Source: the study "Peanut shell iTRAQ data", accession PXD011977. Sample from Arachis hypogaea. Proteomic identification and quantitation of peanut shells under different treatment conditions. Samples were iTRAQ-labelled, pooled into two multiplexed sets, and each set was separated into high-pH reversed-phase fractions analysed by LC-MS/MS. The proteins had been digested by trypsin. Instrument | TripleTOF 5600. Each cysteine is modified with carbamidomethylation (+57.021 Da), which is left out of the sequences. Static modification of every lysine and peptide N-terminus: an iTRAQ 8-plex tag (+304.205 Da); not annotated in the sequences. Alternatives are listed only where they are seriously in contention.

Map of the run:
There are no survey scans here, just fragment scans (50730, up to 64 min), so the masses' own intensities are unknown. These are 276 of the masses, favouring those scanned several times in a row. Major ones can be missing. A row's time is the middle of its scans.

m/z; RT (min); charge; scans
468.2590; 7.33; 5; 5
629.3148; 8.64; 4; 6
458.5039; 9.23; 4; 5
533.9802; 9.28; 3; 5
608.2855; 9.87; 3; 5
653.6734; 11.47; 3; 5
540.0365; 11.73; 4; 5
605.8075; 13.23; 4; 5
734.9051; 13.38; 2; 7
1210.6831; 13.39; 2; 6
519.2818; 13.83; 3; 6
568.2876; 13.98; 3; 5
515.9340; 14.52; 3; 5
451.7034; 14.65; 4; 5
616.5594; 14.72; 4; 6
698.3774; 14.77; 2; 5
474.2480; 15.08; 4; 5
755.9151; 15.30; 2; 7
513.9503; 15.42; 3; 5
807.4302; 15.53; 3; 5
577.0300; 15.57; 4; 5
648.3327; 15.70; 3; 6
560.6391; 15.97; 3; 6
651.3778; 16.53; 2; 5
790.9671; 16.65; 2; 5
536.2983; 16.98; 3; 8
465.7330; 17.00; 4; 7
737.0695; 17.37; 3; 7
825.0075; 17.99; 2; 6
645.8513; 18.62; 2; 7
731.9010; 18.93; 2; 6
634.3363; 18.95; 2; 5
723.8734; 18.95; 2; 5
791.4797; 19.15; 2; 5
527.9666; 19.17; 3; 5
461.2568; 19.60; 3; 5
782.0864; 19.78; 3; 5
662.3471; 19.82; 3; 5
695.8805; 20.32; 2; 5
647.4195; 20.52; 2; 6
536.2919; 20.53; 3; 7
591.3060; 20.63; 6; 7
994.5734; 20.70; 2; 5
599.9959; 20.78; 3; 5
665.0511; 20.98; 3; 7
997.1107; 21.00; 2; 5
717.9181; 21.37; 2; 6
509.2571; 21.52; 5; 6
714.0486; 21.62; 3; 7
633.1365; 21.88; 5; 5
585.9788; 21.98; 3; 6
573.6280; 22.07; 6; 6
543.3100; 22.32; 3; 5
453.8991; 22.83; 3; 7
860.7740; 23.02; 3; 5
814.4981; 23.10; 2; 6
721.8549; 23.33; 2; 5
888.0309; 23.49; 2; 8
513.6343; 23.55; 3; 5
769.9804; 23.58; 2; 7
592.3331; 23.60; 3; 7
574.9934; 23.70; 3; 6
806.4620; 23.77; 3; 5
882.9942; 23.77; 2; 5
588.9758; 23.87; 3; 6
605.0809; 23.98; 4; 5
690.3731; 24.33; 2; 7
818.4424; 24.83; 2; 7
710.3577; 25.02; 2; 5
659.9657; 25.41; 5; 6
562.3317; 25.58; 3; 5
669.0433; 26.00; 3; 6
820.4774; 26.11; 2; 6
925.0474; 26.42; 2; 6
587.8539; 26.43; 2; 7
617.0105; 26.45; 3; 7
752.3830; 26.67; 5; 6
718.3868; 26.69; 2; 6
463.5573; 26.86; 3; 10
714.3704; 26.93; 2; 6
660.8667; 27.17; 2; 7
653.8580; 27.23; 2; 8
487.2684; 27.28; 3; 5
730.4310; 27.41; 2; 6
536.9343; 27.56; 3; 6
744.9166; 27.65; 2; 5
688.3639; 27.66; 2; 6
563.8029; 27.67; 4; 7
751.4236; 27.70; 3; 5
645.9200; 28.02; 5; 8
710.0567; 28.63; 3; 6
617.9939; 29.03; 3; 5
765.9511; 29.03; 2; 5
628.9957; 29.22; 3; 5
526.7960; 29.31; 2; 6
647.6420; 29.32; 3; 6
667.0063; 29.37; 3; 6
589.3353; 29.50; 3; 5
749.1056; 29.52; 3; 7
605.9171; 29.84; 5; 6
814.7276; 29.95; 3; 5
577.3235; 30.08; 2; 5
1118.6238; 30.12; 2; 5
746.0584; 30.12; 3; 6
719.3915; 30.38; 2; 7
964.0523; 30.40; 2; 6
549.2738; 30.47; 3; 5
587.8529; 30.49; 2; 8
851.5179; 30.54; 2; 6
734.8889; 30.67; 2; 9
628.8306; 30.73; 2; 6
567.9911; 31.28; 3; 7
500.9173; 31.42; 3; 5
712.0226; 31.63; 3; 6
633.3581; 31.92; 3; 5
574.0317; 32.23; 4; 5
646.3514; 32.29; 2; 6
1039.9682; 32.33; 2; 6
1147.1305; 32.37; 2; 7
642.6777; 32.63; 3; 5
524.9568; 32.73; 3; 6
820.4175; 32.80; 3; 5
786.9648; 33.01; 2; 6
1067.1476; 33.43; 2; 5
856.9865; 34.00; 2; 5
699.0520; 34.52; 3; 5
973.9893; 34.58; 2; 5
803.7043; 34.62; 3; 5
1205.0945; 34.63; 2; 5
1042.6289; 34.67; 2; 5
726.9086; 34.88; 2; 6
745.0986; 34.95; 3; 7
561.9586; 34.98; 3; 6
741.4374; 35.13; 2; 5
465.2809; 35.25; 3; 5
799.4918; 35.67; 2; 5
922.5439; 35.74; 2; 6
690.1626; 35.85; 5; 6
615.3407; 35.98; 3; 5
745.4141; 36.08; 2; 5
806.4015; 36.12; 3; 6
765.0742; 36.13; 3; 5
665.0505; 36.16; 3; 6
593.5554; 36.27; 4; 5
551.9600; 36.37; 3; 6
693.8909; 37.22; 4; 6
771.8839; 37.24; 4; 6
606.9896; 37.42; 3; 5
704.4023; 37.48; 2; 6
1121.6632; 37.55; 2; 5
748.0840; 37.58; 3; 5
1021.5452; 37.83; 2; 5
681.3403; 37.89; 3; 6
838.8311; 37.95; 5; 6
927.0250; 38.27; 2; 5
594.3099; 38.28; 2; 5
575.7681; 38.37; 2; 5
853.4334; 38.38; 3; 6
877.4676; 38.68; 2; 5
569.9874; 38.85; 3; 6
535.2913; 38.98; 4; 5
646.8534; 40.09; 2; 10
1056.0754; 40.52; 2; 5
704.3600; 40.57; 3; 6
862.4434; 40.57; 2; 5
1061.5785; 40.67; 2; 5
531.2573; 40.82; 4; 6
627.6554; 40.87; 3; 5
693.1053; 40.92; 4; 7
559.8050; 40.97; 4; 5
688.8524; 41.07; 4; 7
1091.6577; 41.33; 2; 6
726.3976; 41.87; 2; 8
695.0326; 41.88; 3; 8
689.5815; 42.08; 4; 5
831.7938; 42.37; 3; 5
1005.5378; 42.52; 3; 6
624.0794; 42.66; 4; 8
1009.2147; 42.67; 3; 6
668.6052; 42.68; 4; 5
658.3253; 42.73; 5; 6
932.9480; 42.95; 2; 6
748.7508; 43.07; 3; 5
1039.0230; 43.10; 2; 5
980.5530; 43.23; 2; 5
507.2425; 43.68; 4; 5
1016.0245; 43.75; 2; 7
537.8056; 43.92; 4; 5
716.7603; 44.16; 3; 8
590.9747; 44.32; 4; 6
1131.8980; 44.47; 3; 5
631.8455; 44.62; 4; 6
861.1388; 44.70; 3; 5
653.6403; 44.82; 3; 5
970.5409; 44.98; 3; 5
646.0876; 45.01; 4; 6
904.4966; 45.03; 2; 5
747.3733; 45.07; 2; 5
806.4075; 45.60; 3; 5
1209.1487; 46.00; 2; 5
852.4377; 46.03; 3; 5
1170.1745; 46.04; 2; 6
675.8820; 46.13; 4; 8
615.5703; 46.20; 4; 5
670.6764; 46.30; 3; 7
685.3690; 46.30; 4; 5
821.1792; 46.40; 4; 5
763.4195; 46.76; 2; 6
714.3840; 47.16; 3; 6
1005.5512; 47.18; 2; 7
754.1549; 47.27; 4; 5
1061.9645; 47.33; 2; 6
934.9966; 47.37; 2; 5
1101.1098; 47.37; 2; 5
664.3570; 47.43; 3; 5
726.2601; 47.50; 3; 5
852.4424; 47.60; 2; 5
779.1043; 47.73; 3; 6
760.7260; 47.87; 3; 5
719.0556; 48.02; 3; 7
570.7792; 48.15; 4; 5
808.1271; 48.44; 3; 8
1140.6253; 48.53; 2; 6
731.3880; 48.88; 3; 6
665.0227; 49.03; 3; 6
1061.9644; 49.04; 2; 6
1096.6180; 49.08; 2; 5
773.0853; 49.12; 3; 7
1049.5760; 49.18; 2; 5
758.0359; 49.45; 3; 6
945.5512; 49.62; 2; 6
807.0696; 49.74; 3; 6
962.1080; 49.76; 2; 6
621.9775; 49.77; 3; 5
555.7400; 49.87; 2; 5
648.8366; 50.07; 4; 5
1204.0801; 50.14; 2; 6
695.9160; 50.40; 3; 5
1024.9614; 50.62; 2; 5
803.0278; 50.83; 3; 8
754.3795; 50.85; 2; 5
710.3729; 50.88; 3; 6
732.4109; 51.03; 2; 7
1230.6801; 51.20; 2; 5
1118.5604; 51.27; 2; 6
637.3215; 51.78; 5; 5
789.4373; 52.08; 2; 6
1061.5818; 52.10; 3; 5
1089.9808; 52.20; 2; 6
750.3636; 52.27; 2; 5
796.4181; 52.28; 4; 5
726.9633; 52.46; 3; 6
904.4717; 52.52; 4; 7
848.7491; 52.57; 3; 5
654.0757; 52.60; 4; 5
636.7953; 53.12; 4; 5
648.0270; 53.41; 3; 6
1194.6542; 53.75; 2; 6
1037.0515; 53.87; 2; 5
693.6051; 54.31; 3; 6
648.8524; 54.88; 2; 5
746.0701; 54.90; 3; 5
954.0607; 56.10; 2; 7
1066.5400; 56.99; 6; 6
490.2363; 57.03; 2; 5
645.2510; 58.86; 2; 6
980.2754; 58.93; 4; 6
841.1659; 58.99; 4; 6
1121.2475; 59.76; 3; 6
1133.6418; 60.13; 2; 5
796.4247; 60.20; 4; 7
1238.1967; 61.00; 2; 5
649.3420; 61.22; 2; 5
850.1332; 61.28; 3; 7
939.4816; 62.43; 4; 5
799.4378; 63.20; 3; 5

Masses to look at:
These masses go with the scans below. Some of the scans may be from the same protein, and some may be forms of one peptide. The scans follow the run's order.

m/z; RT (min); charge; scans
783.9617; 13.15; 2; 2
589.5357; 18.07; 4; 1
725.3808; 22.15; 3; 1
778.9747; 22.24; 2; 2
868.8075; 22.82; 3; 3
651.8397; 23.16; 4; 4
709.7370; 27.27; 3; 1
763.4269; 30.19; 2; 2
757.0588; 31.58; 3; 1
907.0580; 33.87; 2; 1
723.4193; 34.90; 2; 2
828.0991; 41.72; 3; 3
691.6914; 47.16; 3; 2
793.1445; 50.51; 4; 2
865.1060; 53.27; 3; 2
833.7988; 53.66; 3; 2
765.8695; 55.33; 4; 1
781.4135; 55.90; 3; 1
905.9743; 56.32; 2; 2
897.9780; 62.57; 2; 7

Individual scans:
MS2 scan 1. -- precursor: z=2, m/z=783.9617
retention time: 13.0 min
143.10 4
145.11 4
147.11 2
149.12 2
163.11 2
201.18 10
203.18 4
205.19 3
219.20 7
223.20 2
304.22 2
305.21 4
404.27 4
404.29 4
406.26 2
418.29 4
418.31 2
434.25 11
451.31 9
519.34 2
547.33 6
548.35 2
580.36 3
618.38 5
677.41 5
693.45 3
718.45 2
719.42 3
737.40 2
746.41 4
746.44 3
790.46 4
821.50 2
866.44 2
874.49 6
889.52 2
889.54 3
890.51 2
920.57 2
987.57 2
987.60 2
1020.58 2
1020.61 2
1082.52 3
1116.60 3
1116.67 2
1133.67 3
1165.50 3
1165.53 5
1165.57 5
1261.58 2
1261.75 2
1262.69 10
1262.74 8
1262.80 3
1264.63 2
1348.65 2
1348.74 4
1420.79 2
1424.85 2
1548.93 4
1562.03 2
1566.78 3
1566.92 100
Top hit: ELAQQIEK
Assignment confidence: firm, 99%
Assigned peaks: y1 (451.31), y2 (580.36), y3 (693.45), y4 (821.50), y6 (1020.61), y7 (1133.67), b1 (434.25), b2 (547.33), b3 (618.38), b4 (746.44), b5 (874.49), b6 (987.57), b7 (1116.60), y7-NH3 (1116.67), a1 (406.26), a2 (519.34), prec (1566.92)
Looks chimeric with: LETAAVPEK [z=2] - y3 (677.41), b4 (719.42), b5 (790.46), b6 (889.52)

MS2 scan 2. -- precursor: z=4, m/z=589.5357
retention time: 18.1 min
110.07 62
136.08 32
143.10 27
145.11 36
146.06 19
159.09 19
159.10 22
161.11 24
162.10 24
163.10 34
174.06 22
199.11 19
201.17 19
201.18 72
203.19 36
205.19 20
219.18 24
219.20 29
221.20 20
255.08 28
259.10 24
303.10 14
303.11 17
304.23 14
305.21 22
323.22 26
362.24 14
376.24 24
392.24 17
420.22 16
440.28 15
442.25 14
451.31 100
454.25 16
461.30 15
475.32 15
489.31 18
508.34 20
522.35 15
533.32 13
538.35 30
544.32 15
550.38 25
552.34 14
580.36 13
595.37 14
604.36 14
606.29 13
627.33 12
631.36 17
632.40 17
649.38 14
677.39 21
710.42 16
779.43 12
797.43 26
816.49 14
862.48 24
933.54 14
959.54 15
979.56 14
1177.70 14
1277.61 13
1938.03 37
Top hit: no peptide assigned

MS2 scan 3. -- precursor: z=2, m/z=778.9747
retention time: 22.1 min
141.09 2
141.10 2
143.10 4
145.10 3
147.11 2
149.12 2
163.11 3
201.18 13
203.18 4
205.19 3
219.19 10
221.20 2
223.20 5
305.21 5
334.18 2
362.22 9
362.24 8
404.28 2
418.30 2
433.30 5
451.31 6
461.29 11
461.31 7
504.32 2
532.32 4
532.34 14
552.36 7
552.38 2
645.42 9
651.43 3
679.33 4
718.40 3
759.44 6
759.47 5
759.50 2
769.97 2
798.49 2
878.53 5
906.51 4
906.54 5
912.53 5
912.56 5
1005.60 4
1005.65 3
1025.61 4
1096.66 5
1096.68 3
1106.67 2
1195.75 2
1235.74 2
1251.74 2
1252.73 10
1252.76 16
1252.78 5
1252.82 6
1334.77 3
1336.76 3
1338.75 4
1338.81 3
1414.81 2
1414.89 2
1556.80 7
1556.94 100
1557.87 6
Top hit: GVAINFVTK
Assignment confidence: firm, 99%
Assigned peaks: y1 (451.31), y2 (552.36), y3 (651.43), y4 (798.49), y5 (912.53), y7 (1096.66), y8 (1195.75), b1 (362.24), b2 (461.31), b3 (532.34), b4 (645.42), b5 (759.47), b6 (906.54), b7 (1005.60), b8 (1106.67), a2 (433.30), prec-H2O++ (769.97)

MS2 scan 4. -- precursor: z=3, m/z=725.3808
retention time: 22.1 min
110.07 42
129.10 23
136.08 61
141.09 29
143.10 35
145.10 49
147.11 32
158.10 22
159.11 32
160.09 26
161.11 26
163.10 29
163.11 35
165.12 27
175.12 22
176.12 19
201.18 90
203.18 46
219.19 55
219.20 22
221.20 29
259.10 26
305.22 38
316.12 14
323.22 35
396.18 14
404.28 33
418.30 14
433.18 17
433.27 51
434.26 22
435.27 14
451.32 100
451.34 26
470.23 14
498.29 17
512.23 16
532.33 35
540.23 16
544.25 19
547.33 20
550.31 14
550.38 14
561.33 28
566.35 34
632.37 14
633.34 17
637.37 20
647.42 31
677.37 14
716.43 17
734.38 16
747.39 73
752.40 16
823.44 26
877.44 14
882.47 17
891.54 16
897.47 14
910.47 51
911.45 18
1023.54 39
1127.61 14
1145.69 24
Top hit: QQADYIISQADADK
Assignment confidence: firm, 98%
Assigned peaks: y1 (451.32), y2 (566.35), y3 (637.37), y4 (752.40), y5 (823.44), b1 (433.27), b2 (561.33), b3 (632.37), b4 (747.39), b5 (910.47), b6 (1023.54), a5 (882.47), immonium Y (136.08)

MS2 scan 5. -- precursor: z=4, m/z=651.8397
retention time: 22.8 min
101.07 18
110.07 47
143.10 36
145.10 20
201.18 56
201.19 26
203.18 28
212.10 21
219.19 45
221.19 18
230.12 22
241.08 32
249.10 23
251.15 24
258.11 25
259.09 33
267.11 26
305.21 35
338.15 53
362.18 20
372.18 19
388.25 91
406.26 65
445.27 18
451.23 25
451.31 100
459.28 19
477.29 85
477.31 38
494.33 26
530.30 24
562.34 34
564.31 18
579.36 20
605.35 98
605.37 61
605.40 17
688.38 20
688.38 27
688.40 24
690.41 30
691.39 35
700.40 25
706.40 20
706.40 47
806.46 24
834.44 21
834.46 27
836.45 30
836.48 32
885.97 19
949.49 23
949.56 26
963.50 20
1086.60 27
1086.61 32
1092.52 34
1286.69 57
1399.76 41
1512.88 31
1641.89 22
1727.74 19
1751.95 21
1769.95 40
Top hit: TAQTQEELLAEHLEQQK
Assignment confidence: firm, 99%
Assigned peaks: y1 (451.31), y2 (579.36), y4 (836.48), y5 (949.56), y6 (1086.61), y8 (1286.69), y9 (1399.76), y9++ (700.40), y10 (1512.88), y11 (1641.89), y12++ (885.97), b1 (406.26), b2 (477.29), b3 (605.37), b4 (706.40), b5 (834.46), b6 (963.50), b7 (1092.52), b14++ (949.49), y2-NH3 (562.34), y3-NH3 (690.41), y9-H2O++ (691.39), b2-H2O (459.28), b4-H2O (688.38), a5 (806.46), internal-EE-H2O (241.08), internal-EH-H2O (249.10), internal-QE (258.11), internal-EE (259.09), internal-EH (267.11), internal-AEH (338.15), internal-EEL (372.18), internal-LAEH (451.23), immonium H (110.07)

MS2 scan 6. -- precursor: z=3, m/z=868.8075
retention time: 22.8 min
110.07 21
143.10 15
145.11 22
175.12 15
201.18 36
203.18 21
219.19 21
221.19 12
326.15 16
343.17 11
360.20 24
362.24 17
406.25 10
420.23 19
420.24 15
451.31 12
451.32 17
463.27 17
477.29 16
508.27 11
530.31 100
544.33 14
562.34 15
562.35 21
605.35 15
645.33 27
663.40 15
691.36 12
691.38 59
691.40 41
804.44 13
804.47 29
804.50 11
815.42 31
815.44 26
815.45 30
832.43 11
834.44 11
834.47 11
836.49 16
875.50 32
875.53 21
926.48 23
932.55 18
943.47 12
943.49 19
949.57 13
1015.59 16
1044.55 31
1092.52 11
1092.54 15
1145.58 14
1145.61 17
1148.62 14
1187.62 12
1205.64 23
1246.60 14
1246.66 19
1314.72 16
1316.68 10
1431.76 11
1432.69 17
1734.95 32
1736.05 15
Same neutral mass as scan 5, at another charge and at about the same time. Recurring here: that scan's b1, b2, b3, b5, b7, y1, y4 and y5.
Top hit: TAQTQEELLAEHLEQQK
Assignment confidence: firm, 99%
Assigned peaks: y1 (451.32), y4 (836.49), y5 (949.57), b1 (406.25), b2 (477.29), b3 (605.35), b5 (834.47), b7 (1092.54), b8 (1205.64), y2-NH3 (562.35), y5-NH3 (932.55), y9-H2O++ (691.38), b8-H2O (1187.62), immonium H (110.07)

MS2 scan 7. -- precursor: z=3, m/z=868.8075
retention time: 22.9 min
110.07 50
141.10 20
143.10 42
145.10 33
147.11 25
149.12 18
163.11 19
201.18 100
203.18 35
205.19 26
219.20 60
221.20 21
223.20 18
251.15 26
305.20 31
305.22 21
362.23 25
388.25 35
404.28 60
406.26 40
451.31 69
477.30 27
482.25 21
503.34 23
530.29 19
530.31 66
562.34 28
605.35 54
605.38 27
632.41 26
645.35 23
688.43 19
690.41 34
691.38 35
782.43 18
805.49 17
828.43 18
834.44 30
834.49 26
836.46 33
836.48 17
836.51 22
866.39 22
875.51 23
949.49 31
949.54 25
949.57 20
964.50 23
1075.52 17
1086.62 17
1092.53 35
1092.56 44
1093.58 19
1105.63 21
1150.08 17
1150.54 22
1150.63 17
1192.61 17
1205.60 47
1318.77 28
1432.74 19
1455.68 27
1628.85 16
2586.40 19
Same precursor as scan 6 and at about the same time. The peaks in common include scan 6's b1, b2, b3, b7, y1, y4 and y5.
Top hit: TAQTQEELLAEHLEQQK
Assignment confidence: firm, 99%
Assigned peaks: y1 (451.31), y4 (836.48), y5 (949.57), y6 (1086.62), b1 (406.26), b2 (477.30), b3 (605.35), b7 (1092.56), b12++ (828.43), b14++ (949.49), y2-NH3 (562.34), y3-NH3 (690.41), y9-H2O++ (691.38), b7-NH3 (1075.52), immonium H (110.07)

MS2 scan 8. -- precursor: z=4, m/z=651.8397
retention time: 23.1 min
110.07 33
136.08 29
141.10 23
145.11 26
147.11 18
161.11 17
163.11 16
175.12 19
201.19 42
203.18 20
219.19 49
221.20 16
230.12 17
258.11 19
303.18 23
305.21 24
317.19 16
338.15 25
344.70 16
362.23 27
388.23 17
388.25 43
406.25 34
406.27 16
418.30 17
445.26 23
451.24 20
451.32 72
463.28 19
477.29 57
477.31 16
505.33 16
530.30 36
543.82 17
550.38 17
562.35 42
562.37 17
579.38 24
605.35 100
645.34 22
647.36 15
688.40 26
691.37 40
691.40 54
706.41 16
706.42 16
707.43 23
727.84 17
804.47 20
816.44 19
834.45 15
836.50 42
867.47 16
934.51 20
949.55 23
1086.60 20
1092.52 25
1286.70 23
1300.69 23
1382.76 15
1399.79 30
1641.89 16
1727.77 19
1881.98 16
Same precursor as scan 5 and at about the same time. The peaks in common include scan 5's b3, b4, b5, y1, y5, y6, y8 and y11.
Top hit: TAQTQEELLAEHLEQQK
Assignment confidence: firm, 99%
Assigned peaks: y1 (451.32), y2 (579.38), y3 (707.43), y5 (949.55), y6 (1086.60), y6++ (543.82), y8 (1286.70), y9 (1399.79), y11 (1641.89), b2 (477.29), b3 (605.35), b4 (706.41), b5 (834.45), y2-NH3 (562.35), y9-NH3 (1382.76), y9-H2O++ (691.40), y13-NH3 (1881.98), b4-H2O (688.40), b5-H2O (816.44), b9-H2O (1300.69), prec-H2O++++ (647.36), internal-QE (258.11), immonium H (110.07)

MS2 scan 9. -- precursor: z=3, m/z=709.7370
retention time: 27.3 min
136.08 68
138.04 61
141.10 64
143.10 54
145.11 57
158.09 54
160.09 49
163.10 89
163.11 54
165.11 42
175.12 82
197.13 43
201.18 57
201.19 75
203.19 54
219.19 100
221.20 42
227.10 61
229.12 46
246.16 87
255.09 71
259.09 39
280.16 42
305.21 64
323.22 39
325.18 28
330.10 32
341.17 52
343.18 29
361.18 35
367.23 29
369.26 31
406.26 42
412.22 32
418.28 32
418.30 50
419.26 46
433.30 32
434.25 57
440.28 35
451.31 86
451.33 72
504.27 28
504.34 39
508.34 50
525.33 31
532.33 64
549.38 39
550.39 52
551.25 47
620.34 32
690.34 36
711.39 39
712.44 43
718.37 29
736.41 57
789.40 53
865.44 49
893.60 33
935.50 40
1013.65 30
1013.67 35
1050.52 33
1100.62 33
Top hit: KGVAINFVTLDDAR
Assignment confidence: firm, 99%
Assigned peaks: y1 (175.12), y2 (246.16), y3 (361.18), y6 (690.34), y7 (789.40), y9 (1050.52), y11+++ (412.22), b1++ (369.26), b3 (893.60), y1-NH3 (158.09), y3-H2O (343.18), intact tag (305.21)

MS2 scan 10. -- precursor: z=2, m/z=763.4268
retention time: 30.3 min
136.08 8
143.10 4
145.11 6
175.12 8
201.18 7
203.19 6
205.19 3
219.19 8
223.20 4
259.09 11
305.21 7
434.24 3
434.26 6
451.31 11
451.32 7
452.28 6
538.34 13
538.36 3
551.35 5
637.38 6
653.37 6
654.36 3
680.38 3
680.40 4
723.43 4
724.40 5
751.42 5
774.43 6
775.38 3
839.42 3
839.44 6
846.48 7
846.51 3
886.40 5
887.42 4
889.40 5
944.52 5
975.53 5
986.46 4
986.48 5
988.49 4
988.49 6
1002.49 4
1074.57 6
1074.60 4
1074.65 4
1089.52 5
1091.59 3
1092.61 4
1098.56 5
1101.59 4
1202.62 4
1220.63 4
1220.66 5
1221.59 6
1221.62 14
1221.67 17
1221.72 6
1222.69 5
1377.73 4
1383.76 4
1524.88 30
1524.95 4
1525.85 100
Top hit: FVEPVYNVVR
Assignment confidence: good, 90%
Assigned peaks: y1 (175.12), y7 (846.48), y8 (975.53), y9 (1074.60), b1 (452.28), b2 (551.35), b3 (680.40), immonium Y (136.08)

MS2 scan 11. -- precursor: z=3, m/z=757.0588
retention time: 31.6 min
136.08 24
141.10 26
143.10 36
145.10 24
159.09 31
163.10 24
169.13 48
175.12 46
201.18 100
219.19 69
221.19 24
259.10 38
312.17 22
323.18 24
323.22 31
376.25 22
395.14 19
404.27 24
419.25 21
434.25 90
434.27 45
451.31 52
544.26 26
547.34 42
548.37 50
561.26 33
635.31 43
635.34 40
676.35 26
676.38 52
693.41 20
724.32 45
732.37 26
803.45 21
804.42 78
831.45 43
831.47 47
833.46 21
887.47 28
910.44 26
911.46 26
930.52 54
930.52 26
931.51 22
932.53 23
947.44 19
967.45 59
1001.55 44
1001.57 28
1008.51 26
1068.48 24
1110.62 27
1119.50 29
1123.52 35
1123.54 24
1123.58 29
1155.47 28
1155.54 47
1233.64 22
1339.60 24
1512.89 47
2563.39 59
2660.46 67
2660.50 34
Top hit: NSEPVVALSTGWYNQGSR
Assignment confidence: firm, 99%
Assigned peaks: y1 (175.12), y6 (724.32), y8 (967.45), y9 (1068.48), b1 (419.25), b3 (635.34), b4 (732.37), b5 (831.45), b6 (930.52), b7 (1001.55), immonium Y (136.08), immonium W (159.09)

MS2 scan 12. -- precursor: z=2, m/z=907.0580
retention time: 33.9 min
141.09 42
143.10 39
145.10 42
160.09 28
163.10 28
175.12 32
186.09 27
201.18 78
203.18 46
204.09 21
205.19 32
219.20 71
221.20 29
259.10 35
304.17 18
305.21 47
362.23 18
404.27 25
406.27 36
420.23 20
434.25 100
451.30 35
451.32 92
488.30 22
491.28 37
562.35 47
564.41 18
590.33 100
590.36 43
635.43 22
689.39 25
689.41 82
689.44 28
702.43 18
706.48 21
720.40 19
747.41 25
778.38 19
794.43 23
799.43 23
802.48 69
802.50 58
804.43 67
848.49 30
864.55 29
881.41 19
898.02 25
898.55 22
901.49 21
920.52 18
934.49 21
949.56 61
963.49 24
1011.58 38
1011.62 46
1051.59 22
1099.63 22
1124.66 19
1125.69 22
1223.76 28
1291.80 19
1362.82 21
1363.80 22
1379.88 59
Top hit: EGVVIFTGALAK
Assignment confidence: firm, 98%
Assigned peaks: y1 (451.32), y3 (635.43), y4 (706.48), y6 (864.55), y7 (1011.62), y9 (1223.76), y11 (1379.88), b1 (434.25), b2 (491.28), b4 (689.41), b5 (802.50), b6 (949.56), y4-NH3 (689.44), y11-NH3 (1362.82), a3 (562.35), prec-NH3++ (898.55), intact tag (305.21)

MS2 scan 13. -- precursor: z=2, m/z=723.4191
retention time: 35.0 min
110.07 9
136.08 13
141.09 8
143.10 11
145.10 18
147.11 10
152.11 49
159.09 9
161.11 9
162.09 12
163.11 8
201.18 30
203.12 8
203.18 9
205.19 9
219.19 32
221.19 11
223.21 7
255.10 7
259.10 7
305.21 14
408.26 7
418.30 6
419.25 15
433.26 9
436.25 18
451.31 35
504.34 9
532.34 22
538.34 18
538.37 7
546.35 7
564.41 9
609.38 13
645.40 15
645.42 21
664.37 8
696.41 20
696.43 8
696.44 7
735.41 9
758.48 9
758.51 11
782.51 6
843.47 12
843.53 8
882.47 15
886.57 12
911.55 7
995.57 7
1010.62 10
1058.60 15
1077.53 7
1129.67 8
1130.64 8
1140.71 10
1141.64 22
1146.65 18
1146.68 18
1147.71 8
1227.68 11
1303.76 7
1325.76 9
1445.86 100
Top hit: MVEAFLK
Assignment confidence: good, 85%
Assigned peaks: y1 (451.31), y2 (564.41), y4 (782.51), y5 (911.55), y6 (1010.62), b1 (436.25), b3 (664.37), b4 (735.41), b5 (882.47), b6 (995.57), a1 (408.26), prec (1445.86), intact tag (305.21)

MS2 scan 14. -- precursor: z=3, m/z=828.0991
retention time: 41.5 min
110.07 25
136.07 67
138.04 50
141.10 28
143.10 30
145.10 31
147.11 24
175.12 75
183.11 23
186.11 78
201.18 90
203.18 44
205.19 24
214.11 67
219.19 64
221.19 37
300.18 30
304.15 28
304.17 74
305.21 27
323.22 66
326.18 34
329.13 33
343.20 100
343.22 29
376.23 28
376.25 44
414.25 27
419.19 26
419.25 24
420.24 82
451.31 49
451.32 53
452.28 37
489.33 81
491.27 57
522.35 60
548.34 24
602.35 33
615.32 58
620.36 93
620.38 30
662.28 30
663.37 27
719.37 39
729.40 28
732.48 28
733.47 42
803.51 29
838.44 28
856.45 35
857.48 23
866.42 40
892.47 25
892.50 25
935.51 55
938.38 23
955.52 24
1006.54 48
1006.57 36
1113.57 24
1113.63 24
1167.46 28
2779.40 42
Top hit: AIM(ox)IGDAM(ox)ETGTVQINSAPAR
Assignment confidence: good, 90%
Assigned peaks: y1 (175.12), y3 (343.20), y4 (414.25), y6 (615.32), y8 (856.45), y9 (955.52), b1 (376.25), b2 (489.33), y3-NH3 (326.18), y8-H2O (838.44), intact tag (305.21)

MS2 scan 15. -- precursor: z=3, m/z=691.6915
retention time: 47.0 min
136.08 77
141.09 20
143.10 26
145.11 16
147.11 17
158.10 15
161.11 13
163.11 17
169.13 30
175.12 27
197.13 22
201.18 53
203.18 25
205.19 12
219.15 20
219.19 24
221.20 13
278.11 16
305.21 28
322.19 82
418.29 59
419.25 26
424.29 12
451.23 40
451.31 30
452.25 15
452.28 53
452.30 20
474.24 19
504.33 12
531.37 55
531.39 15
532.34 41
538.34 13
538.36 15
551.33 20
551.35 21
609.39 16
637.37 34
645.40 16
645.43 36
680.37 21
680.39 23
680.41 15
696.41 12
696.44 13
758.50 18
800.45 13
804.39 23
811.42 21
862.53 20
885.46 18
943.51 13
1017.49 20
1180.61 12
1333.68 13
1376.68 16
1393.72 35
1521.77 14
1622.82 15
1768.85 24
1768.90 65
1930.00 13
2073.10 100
Compared with scan 10, the neutral mass is about 547.21 Da heavier. Shared peaks include scan 10's b1, b2 and b3. Shifted by that mass: scan 10's y7 to 1393.72 (y11 here).
Top hit: FVEPVYNVVRDEFR
Assignment confidence: good, 90%
Assigned peaks: y2 (322.19), y3 (451.23), y11 (1393.72), y13++ (811.42), b1 (452.28), b2 (551.35), b3 (680.39), y6-NH3 (804.39), y7-NH3++ (452.25), y8-NH3 (1017.49), y11-NH3 (1376.68), a1 (424.29), prec (2073.10), immonium Y (136.08), intact tag (305.21)

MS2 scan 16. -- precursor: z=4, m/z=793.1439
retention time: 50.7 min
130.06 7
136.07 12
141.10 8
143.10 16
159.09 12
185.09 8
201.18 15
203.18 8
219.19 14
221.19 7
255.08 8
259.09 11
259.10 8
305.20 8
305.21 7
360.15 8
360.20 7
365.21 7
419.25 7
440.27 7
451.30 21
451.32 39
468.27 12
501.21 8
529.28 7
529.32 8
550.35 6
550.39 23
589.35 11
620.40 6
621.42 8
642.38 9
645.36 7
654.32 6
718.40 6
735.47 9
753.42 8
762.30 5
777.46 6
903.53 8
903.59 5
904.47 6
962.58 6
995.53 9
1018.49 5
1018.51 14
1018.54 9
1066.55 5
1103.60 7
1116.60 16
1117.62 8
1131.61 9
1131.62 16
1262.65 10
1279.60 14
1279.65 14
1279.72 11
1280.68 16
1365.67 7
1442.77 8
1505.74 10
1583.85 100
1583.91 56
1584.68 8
Top hit: SHLFDNIMNEPDFWTDPANAVK
Assignment confidence: good, 90%
Assigned peaks: y1 (451.32), y2 (550.39), y3 (621.42), y4 (735.47), b3 (642.38), b5 (904.47), b6 (1018.54), b7 (1131.61), b8 (1262.65), b10 (1505.74), immonium W (159.09), intact tag (305.21)

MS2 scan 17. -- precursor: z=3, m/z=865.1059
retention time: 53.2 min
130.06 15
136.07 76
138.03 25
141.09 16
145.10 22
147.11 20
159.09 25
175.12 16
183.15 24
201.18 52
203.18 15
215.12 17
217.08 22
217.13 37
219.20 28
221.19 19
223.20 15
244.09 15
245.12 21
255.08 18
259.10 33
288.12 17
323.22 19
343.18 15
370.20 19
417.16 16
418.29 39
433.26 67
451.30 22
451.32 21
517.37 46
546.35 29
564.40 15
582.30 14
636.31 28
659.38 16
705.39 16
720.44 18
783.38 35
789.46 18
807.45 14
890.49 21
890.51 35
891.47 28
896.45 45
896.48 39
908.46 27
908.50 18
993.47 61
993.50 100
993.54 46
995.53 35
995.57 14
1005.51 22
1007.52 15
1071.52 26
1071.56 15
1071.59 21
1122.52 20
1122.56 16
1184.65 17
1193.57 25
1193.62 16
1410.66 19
Top hit: QLSSSTYLSEAEPFLEQFGR
Assignment confidence: firm, 98%
Assigned peaks: y1 (175.12), y5 (636.31), y7 (896.48), y8 (993.50), y9 (1122.56), b1 (433.26), b2 (546.35), b5 (807.45), b6 (908.50), b7 (1071.56), b8 (1184.65), b6-H2O (890.49), b6-NH3 (891.47), internal-SEA (288.12), internal-SEAE (417.16), immonium Y (136.07)

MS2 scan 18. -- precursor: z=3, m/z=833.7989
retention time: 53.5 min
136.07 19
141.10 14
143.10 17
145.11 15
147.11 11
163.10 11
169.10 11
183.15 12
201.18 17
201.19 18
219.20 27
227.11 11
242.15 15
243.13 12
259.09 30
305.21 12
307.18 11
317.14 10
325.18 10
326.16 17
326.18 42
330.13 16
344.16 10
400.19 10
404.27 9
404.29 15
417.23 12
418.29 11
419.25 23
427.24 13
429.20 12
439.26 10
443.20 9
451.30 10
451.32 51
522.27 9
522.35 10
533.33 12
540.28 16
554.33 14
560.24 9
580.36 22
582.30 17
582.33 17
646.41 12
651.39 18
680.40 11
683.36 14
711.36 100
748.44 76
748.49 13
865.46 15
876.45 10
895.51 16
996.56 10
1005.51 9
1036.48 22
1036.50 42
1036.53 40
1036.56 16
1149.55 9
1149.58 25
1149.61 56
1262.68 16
Top hit: NYEPLDLIQLTFPAEK
Assignment confidence: firm, 99%
Assigned peaks: y1 (451.32), y2 (580.36), y3 (651.39), y4 (748.44), y5 (895.51), y6 (996.56), b1 (419.25), b2 (582.33), b3 (711.36), b6 (1036.53), b7 (1149.61), b8 (1262.68), y5-H2O++ (439.26), a2 (554.33), a3 (683.36), internal-PA (169.10), internal-IQ (242.15), immonium Y (136.07), intact tag (305.21)

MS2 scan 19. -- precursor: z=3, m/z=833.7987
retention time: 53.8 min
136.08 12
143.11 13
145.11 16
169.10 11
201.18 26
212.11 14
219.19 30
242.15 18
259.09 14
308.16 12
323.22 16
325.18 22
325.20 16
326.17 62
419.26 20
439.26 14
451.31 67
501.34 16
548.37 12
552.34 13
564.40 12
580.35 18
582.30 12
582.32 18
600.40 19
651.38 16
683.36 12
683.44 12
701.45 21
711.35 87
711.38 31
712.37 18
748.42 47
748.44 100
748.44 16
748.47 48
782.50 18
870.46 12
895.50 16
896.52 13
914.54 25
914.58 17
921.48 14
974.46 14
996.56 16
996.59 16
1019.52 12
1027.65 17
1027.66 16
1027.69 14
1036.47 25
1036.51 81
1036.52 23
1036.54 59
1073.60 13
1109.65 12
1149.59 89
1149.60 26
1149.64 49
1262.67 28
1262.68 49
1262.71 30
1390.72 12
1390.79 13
The same precursor as scan 18 and at about the same time. Shared peaks include that scan's b7, b8, y1, y2, y3, y4, y5 and y6.
Top hit: NYEPLDLIQLTFPAEK
Assignment confidence: firm, 99%
Assigned peaks: y1 (451.31), y2 (580.35), y3 (651.38), y4 (748.44), y5 (895.50), y6 (996.56), y7 (1109.65), b1 (419.26), b2 (582.32), b3 (711.35), b5 (921.48), b6 (1036.52), b7 (1149.60), b8 (1262.68), b9 (1390.72), y5-H2O++ (439.26), b6-NH3 (1019.52), a3 (683.36), internal-PLD (326.17), internal-PLDLI (552.34), immonium Y (136.08)

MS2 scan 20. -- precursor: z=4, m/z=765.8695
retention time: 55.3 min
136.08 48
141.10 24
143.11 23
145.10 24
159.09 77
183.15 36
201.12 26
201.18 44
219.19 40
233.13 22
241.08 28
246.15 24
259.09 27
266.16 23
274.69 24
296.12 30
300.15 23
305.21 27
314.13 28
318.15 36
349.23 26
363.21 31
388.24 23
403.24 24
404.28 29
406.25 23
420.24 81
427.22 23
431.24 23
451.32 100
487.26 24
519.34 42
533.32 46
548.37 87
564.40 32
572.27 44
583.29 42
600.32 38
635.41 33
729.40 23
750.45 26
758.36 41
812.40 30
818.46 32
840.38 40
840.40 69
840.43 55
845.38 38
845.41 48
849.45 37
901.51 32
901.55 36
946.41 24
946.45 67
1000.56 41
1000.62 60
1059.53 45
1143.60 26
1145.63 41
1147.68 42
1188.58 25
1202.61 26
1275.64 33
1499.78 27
Top hit: DYQEPPPAPLFEPSELTSWSFYR
Assignment confidence: good, 90%
Assigned peaks: y5 (758.36), y6 (845.41), y7 (946.45), y8 (1059.53), y9 (1188.58), b1 (420.24), b4 (840.40), b8 (1202.61), internal-PPPA (363.21), internal-PSEL (427.22), immonium Y (136.08), immonium W (159.09), intact tag (305.21)

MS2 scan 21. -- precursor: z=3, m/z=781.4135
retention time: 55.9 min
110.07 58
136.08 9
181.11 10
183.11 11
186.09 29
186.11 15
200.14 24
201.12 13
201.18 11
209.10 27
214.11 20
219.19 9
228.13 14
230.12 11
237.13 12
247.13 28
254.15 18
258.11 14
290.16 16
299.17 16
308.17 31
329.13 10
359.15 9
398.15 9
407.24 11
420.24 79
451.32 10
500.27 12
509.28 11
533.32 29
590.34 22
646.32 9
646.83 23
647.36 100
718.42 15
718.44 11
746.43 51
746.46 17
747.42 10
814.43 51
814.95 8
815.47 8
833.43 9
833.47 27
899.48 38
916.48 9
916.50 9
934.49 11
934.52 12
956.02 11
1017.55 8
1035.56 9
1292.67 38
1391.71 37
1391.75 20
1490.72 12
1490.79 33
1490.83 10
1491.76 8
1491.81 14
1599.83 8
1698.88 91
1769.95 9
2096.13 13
Top hit: DLGGVSTTQEVVHAVIANLD
Assignment confidence: firm, 99%
Assigned peaks: y2 (247.13), b1 (420.24), b2 (533.32), b3 (590.34), b4 (647.36), b5 (746.43), b6 (833.47), b7 (934.52), b8 (1035.56), b10 (1292.67), b11 (1391.75), b12 (1490.79), b13++ (814.43), b14 (1698.88), b15++ (899.48), b16++ (956.02), b18 (2096.13), y9-NH3 (934.49), y13-NH3 (1391.71), y14-H2O (1491.76), b6-H2O (815.47), b7-H2O (916.50), b8-H2O (1017.55), internal-HA-CO (181.11), internal-AN (186.09), internal-NL-CO (200.14), internal-HA (209.10), internal-NL (228.13), internal-VH (237.13), internal-QE (258.11), internal-IAN (299.17), internal-TQE (359.15), immonium H (110.07)

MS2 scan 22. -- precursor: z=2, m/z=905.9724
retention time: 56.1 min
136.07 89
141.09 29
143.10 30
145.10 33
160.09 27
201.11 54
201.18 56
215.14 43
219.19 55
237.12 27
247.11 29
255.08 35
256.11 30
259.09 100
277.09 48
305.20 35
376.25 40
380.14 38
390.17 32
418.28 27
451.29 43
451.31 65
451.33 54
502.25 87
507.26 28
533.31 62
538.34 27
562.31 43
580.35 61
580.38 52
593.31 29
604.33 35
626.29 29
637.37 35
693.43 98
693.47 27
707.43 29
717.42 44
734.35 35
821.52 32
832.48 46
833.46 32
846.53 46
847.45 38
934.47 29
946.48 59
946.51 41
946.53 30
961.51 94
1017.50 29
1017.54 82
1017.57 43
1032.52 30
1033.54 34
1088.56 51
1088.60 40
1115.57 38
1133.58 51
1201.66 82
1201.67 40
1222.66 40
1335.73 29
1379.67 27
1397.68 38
Top hit: AAN(deam)GDIVAAIM(ox)ELTT
Assignment confidence: tentative, 45%
Assigned peaks: b1 (376.25), b3 (562.31), b6 (847.45), b7 (946.51), b8 (1017.54), b9 (1088.60), b10 (1201.67), y9-H2O (946.48)

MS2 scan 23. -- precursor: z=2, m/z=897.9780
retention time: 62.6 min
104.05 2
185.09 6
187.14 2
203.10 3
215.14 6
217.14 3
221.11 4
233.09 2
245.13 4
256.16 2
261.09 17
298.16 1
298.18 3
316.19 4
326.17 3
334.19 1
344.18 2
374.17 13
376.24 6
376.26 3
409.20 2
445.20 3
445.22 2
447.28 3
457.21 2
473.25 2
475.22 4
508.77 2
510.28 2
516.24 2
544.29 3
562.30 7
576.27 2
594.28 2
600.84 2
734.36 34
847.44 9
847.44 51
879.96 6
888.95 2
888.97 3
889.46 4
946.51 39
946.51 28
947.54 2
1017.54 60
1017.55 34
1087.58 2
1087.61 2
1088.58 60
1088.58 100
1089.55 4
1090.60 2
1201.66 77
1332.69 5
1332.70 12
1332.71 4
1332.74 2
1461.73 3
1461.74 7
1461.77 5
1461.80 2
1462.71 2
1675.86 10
Top hit: AAN(deam)GDIVAAIMELTT
Assignment confidence: firm, 99%
Assigned peaks: y2 (221.11), y3 (334.19), y5 (594.28), b1 (376.24), b2 (447.28), b3 (562.30), b5 (734.36), b6 (847.44), b7 (946.51), b8 (1017.55), b9 (1088.58), b10 (1201.66), b11 (1332.71), b12 (1461.74), b14 (1675.86), y2-H2O (203.10), y3-H2O (316.19), y4-H2O (445.22), y5-H2O (576.27), b3-H2O (544.29), prec-H2O++ (888.97), prec-NH3++ (889.46), internal-LT-CO (187.14), internal-LT (215.14), internal-IM-CO (217.14), internal-ME-CO (233.09), internal-IM (245.13), internal-AAI (256.16), internal-ME (261.09), internal-ELT-H2O (326.17), internal-ELT (344.18), internal-IME (374.17), internal-MELT (475.22), immonium M (104.05)

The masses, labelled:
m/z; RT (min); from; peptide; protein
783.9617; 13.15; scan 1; ELAQQIEK; RNA helicase (A0A445CFQ1)
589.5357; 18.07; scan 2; not assigned; -
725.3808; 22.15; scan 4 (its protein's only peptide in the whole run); QQADYIISQADADK; Calumenin (A0A444XUA9) (rests on one peptide)
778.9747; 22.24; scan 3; GVAINFVTK; RNA helicase (A0A445CFQ1)
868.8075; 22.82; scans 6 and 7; TAQTQEELLAEHLEQQK; NAC-A/B domain-containing protein (A0A445B167)
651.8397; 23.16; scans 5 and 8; TAQTQEELLAEHLEQQK; NAC-A/B domain-containing protein (A0A445B167)
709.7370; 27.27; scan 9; KGVAINFVTLDDAR; a variant or close relative of RNA helicase (A0A445CFQ1)
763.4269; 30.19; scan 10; FVEPVYNVVR; Peptidase A1 domain-containing protein (A0A445BTN3)
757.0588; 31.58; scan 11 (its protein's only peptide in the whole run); NSEPVVALSTGWYNQGSR; Kiwellin (A0A445BW84) (rests on one peptide)
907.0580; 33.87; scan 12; EGVVIFTGALAK; TOG domain-containing protein (A0A445CP60)
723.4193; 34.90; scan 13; MVEAFLK; Homoserine kinase (A0A445EDN7)
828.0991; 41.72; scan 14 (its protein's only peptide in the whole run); AIM(ox)IGDAM(ox)ETGTVQINSAPAR; NADP-dependent glyceraldehyde-3-phosphate dehydrogenase (A0A445AVK1) (rests on one peptide)
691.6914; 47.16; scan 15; FVEPVYNVVRDEFR; Peptidase A1 domain-containing protein (A0A445BTN3)
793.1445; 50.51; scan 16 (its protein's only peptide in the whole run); SHLFDNIMNEPDFWTDPANAVK; protein-serine/threonine phosphatase (A0A445DY89) (rests on one peptide)
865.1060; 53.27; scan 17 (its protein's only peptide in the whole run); QLSSSTYLSEAEPFLEQFGR; tRNA ligase phosphodiesterase domain-containing protein (A0A445AA80) (rests on one peptide)
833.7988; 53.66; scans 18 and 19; NYEPLDLIQLTFPAEK; Homoserine kinase (A0A445EDN7)
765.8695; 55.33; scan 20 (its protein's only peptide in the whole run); DYQEPPPAPLFEPSELTSWSFYR; Aquaporin (A0A444YD85) (rests on one peptide)
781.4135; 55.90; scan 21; DLGGVSTTQEVVHAVIANLD; Isopropylmalate dehydrogenase-like domain-containing protein (A0A444YFZ8)
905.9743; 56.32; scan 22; AAN(deam)GDIVAAIM(ox)ELTT (only a guess); NAC-A/B domain-containing protein (A0A445B167), if the peptide is right
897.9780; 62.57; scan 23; AAN(deam)GDIVAAIMELTT; NAC-A/B domain-containing protein (A0A445B167)

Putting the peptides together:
- Scans 1, 3 and 9: 3 peptides of RNA helicase (Ahy_A07g036260, A0A445CFQ1) or of its close relatives.
- Scans 5, 6, 7, 8 and 23: 2 peptides of NAC-A/B domain-containing protein (Ahy_A10g046983, A0A445B167). These scans cover residues 2-18 and 189-203 of its 203 residues. Scan 22 may belong here too.
- Scans 10 and 15: 2 peptides of Peptidase A1 domain-containing protein (Ahy_A08g038528, A0A445BTN3). These scans cover residues 357-370 of its 469 residues.
- Scans 13, 18 and 19: 2 peptides of Homoserine kinase (Ahy_A02g007762, A0A445EDN7). These scans cover residues 228-243 and 358-364 of its 425 residues.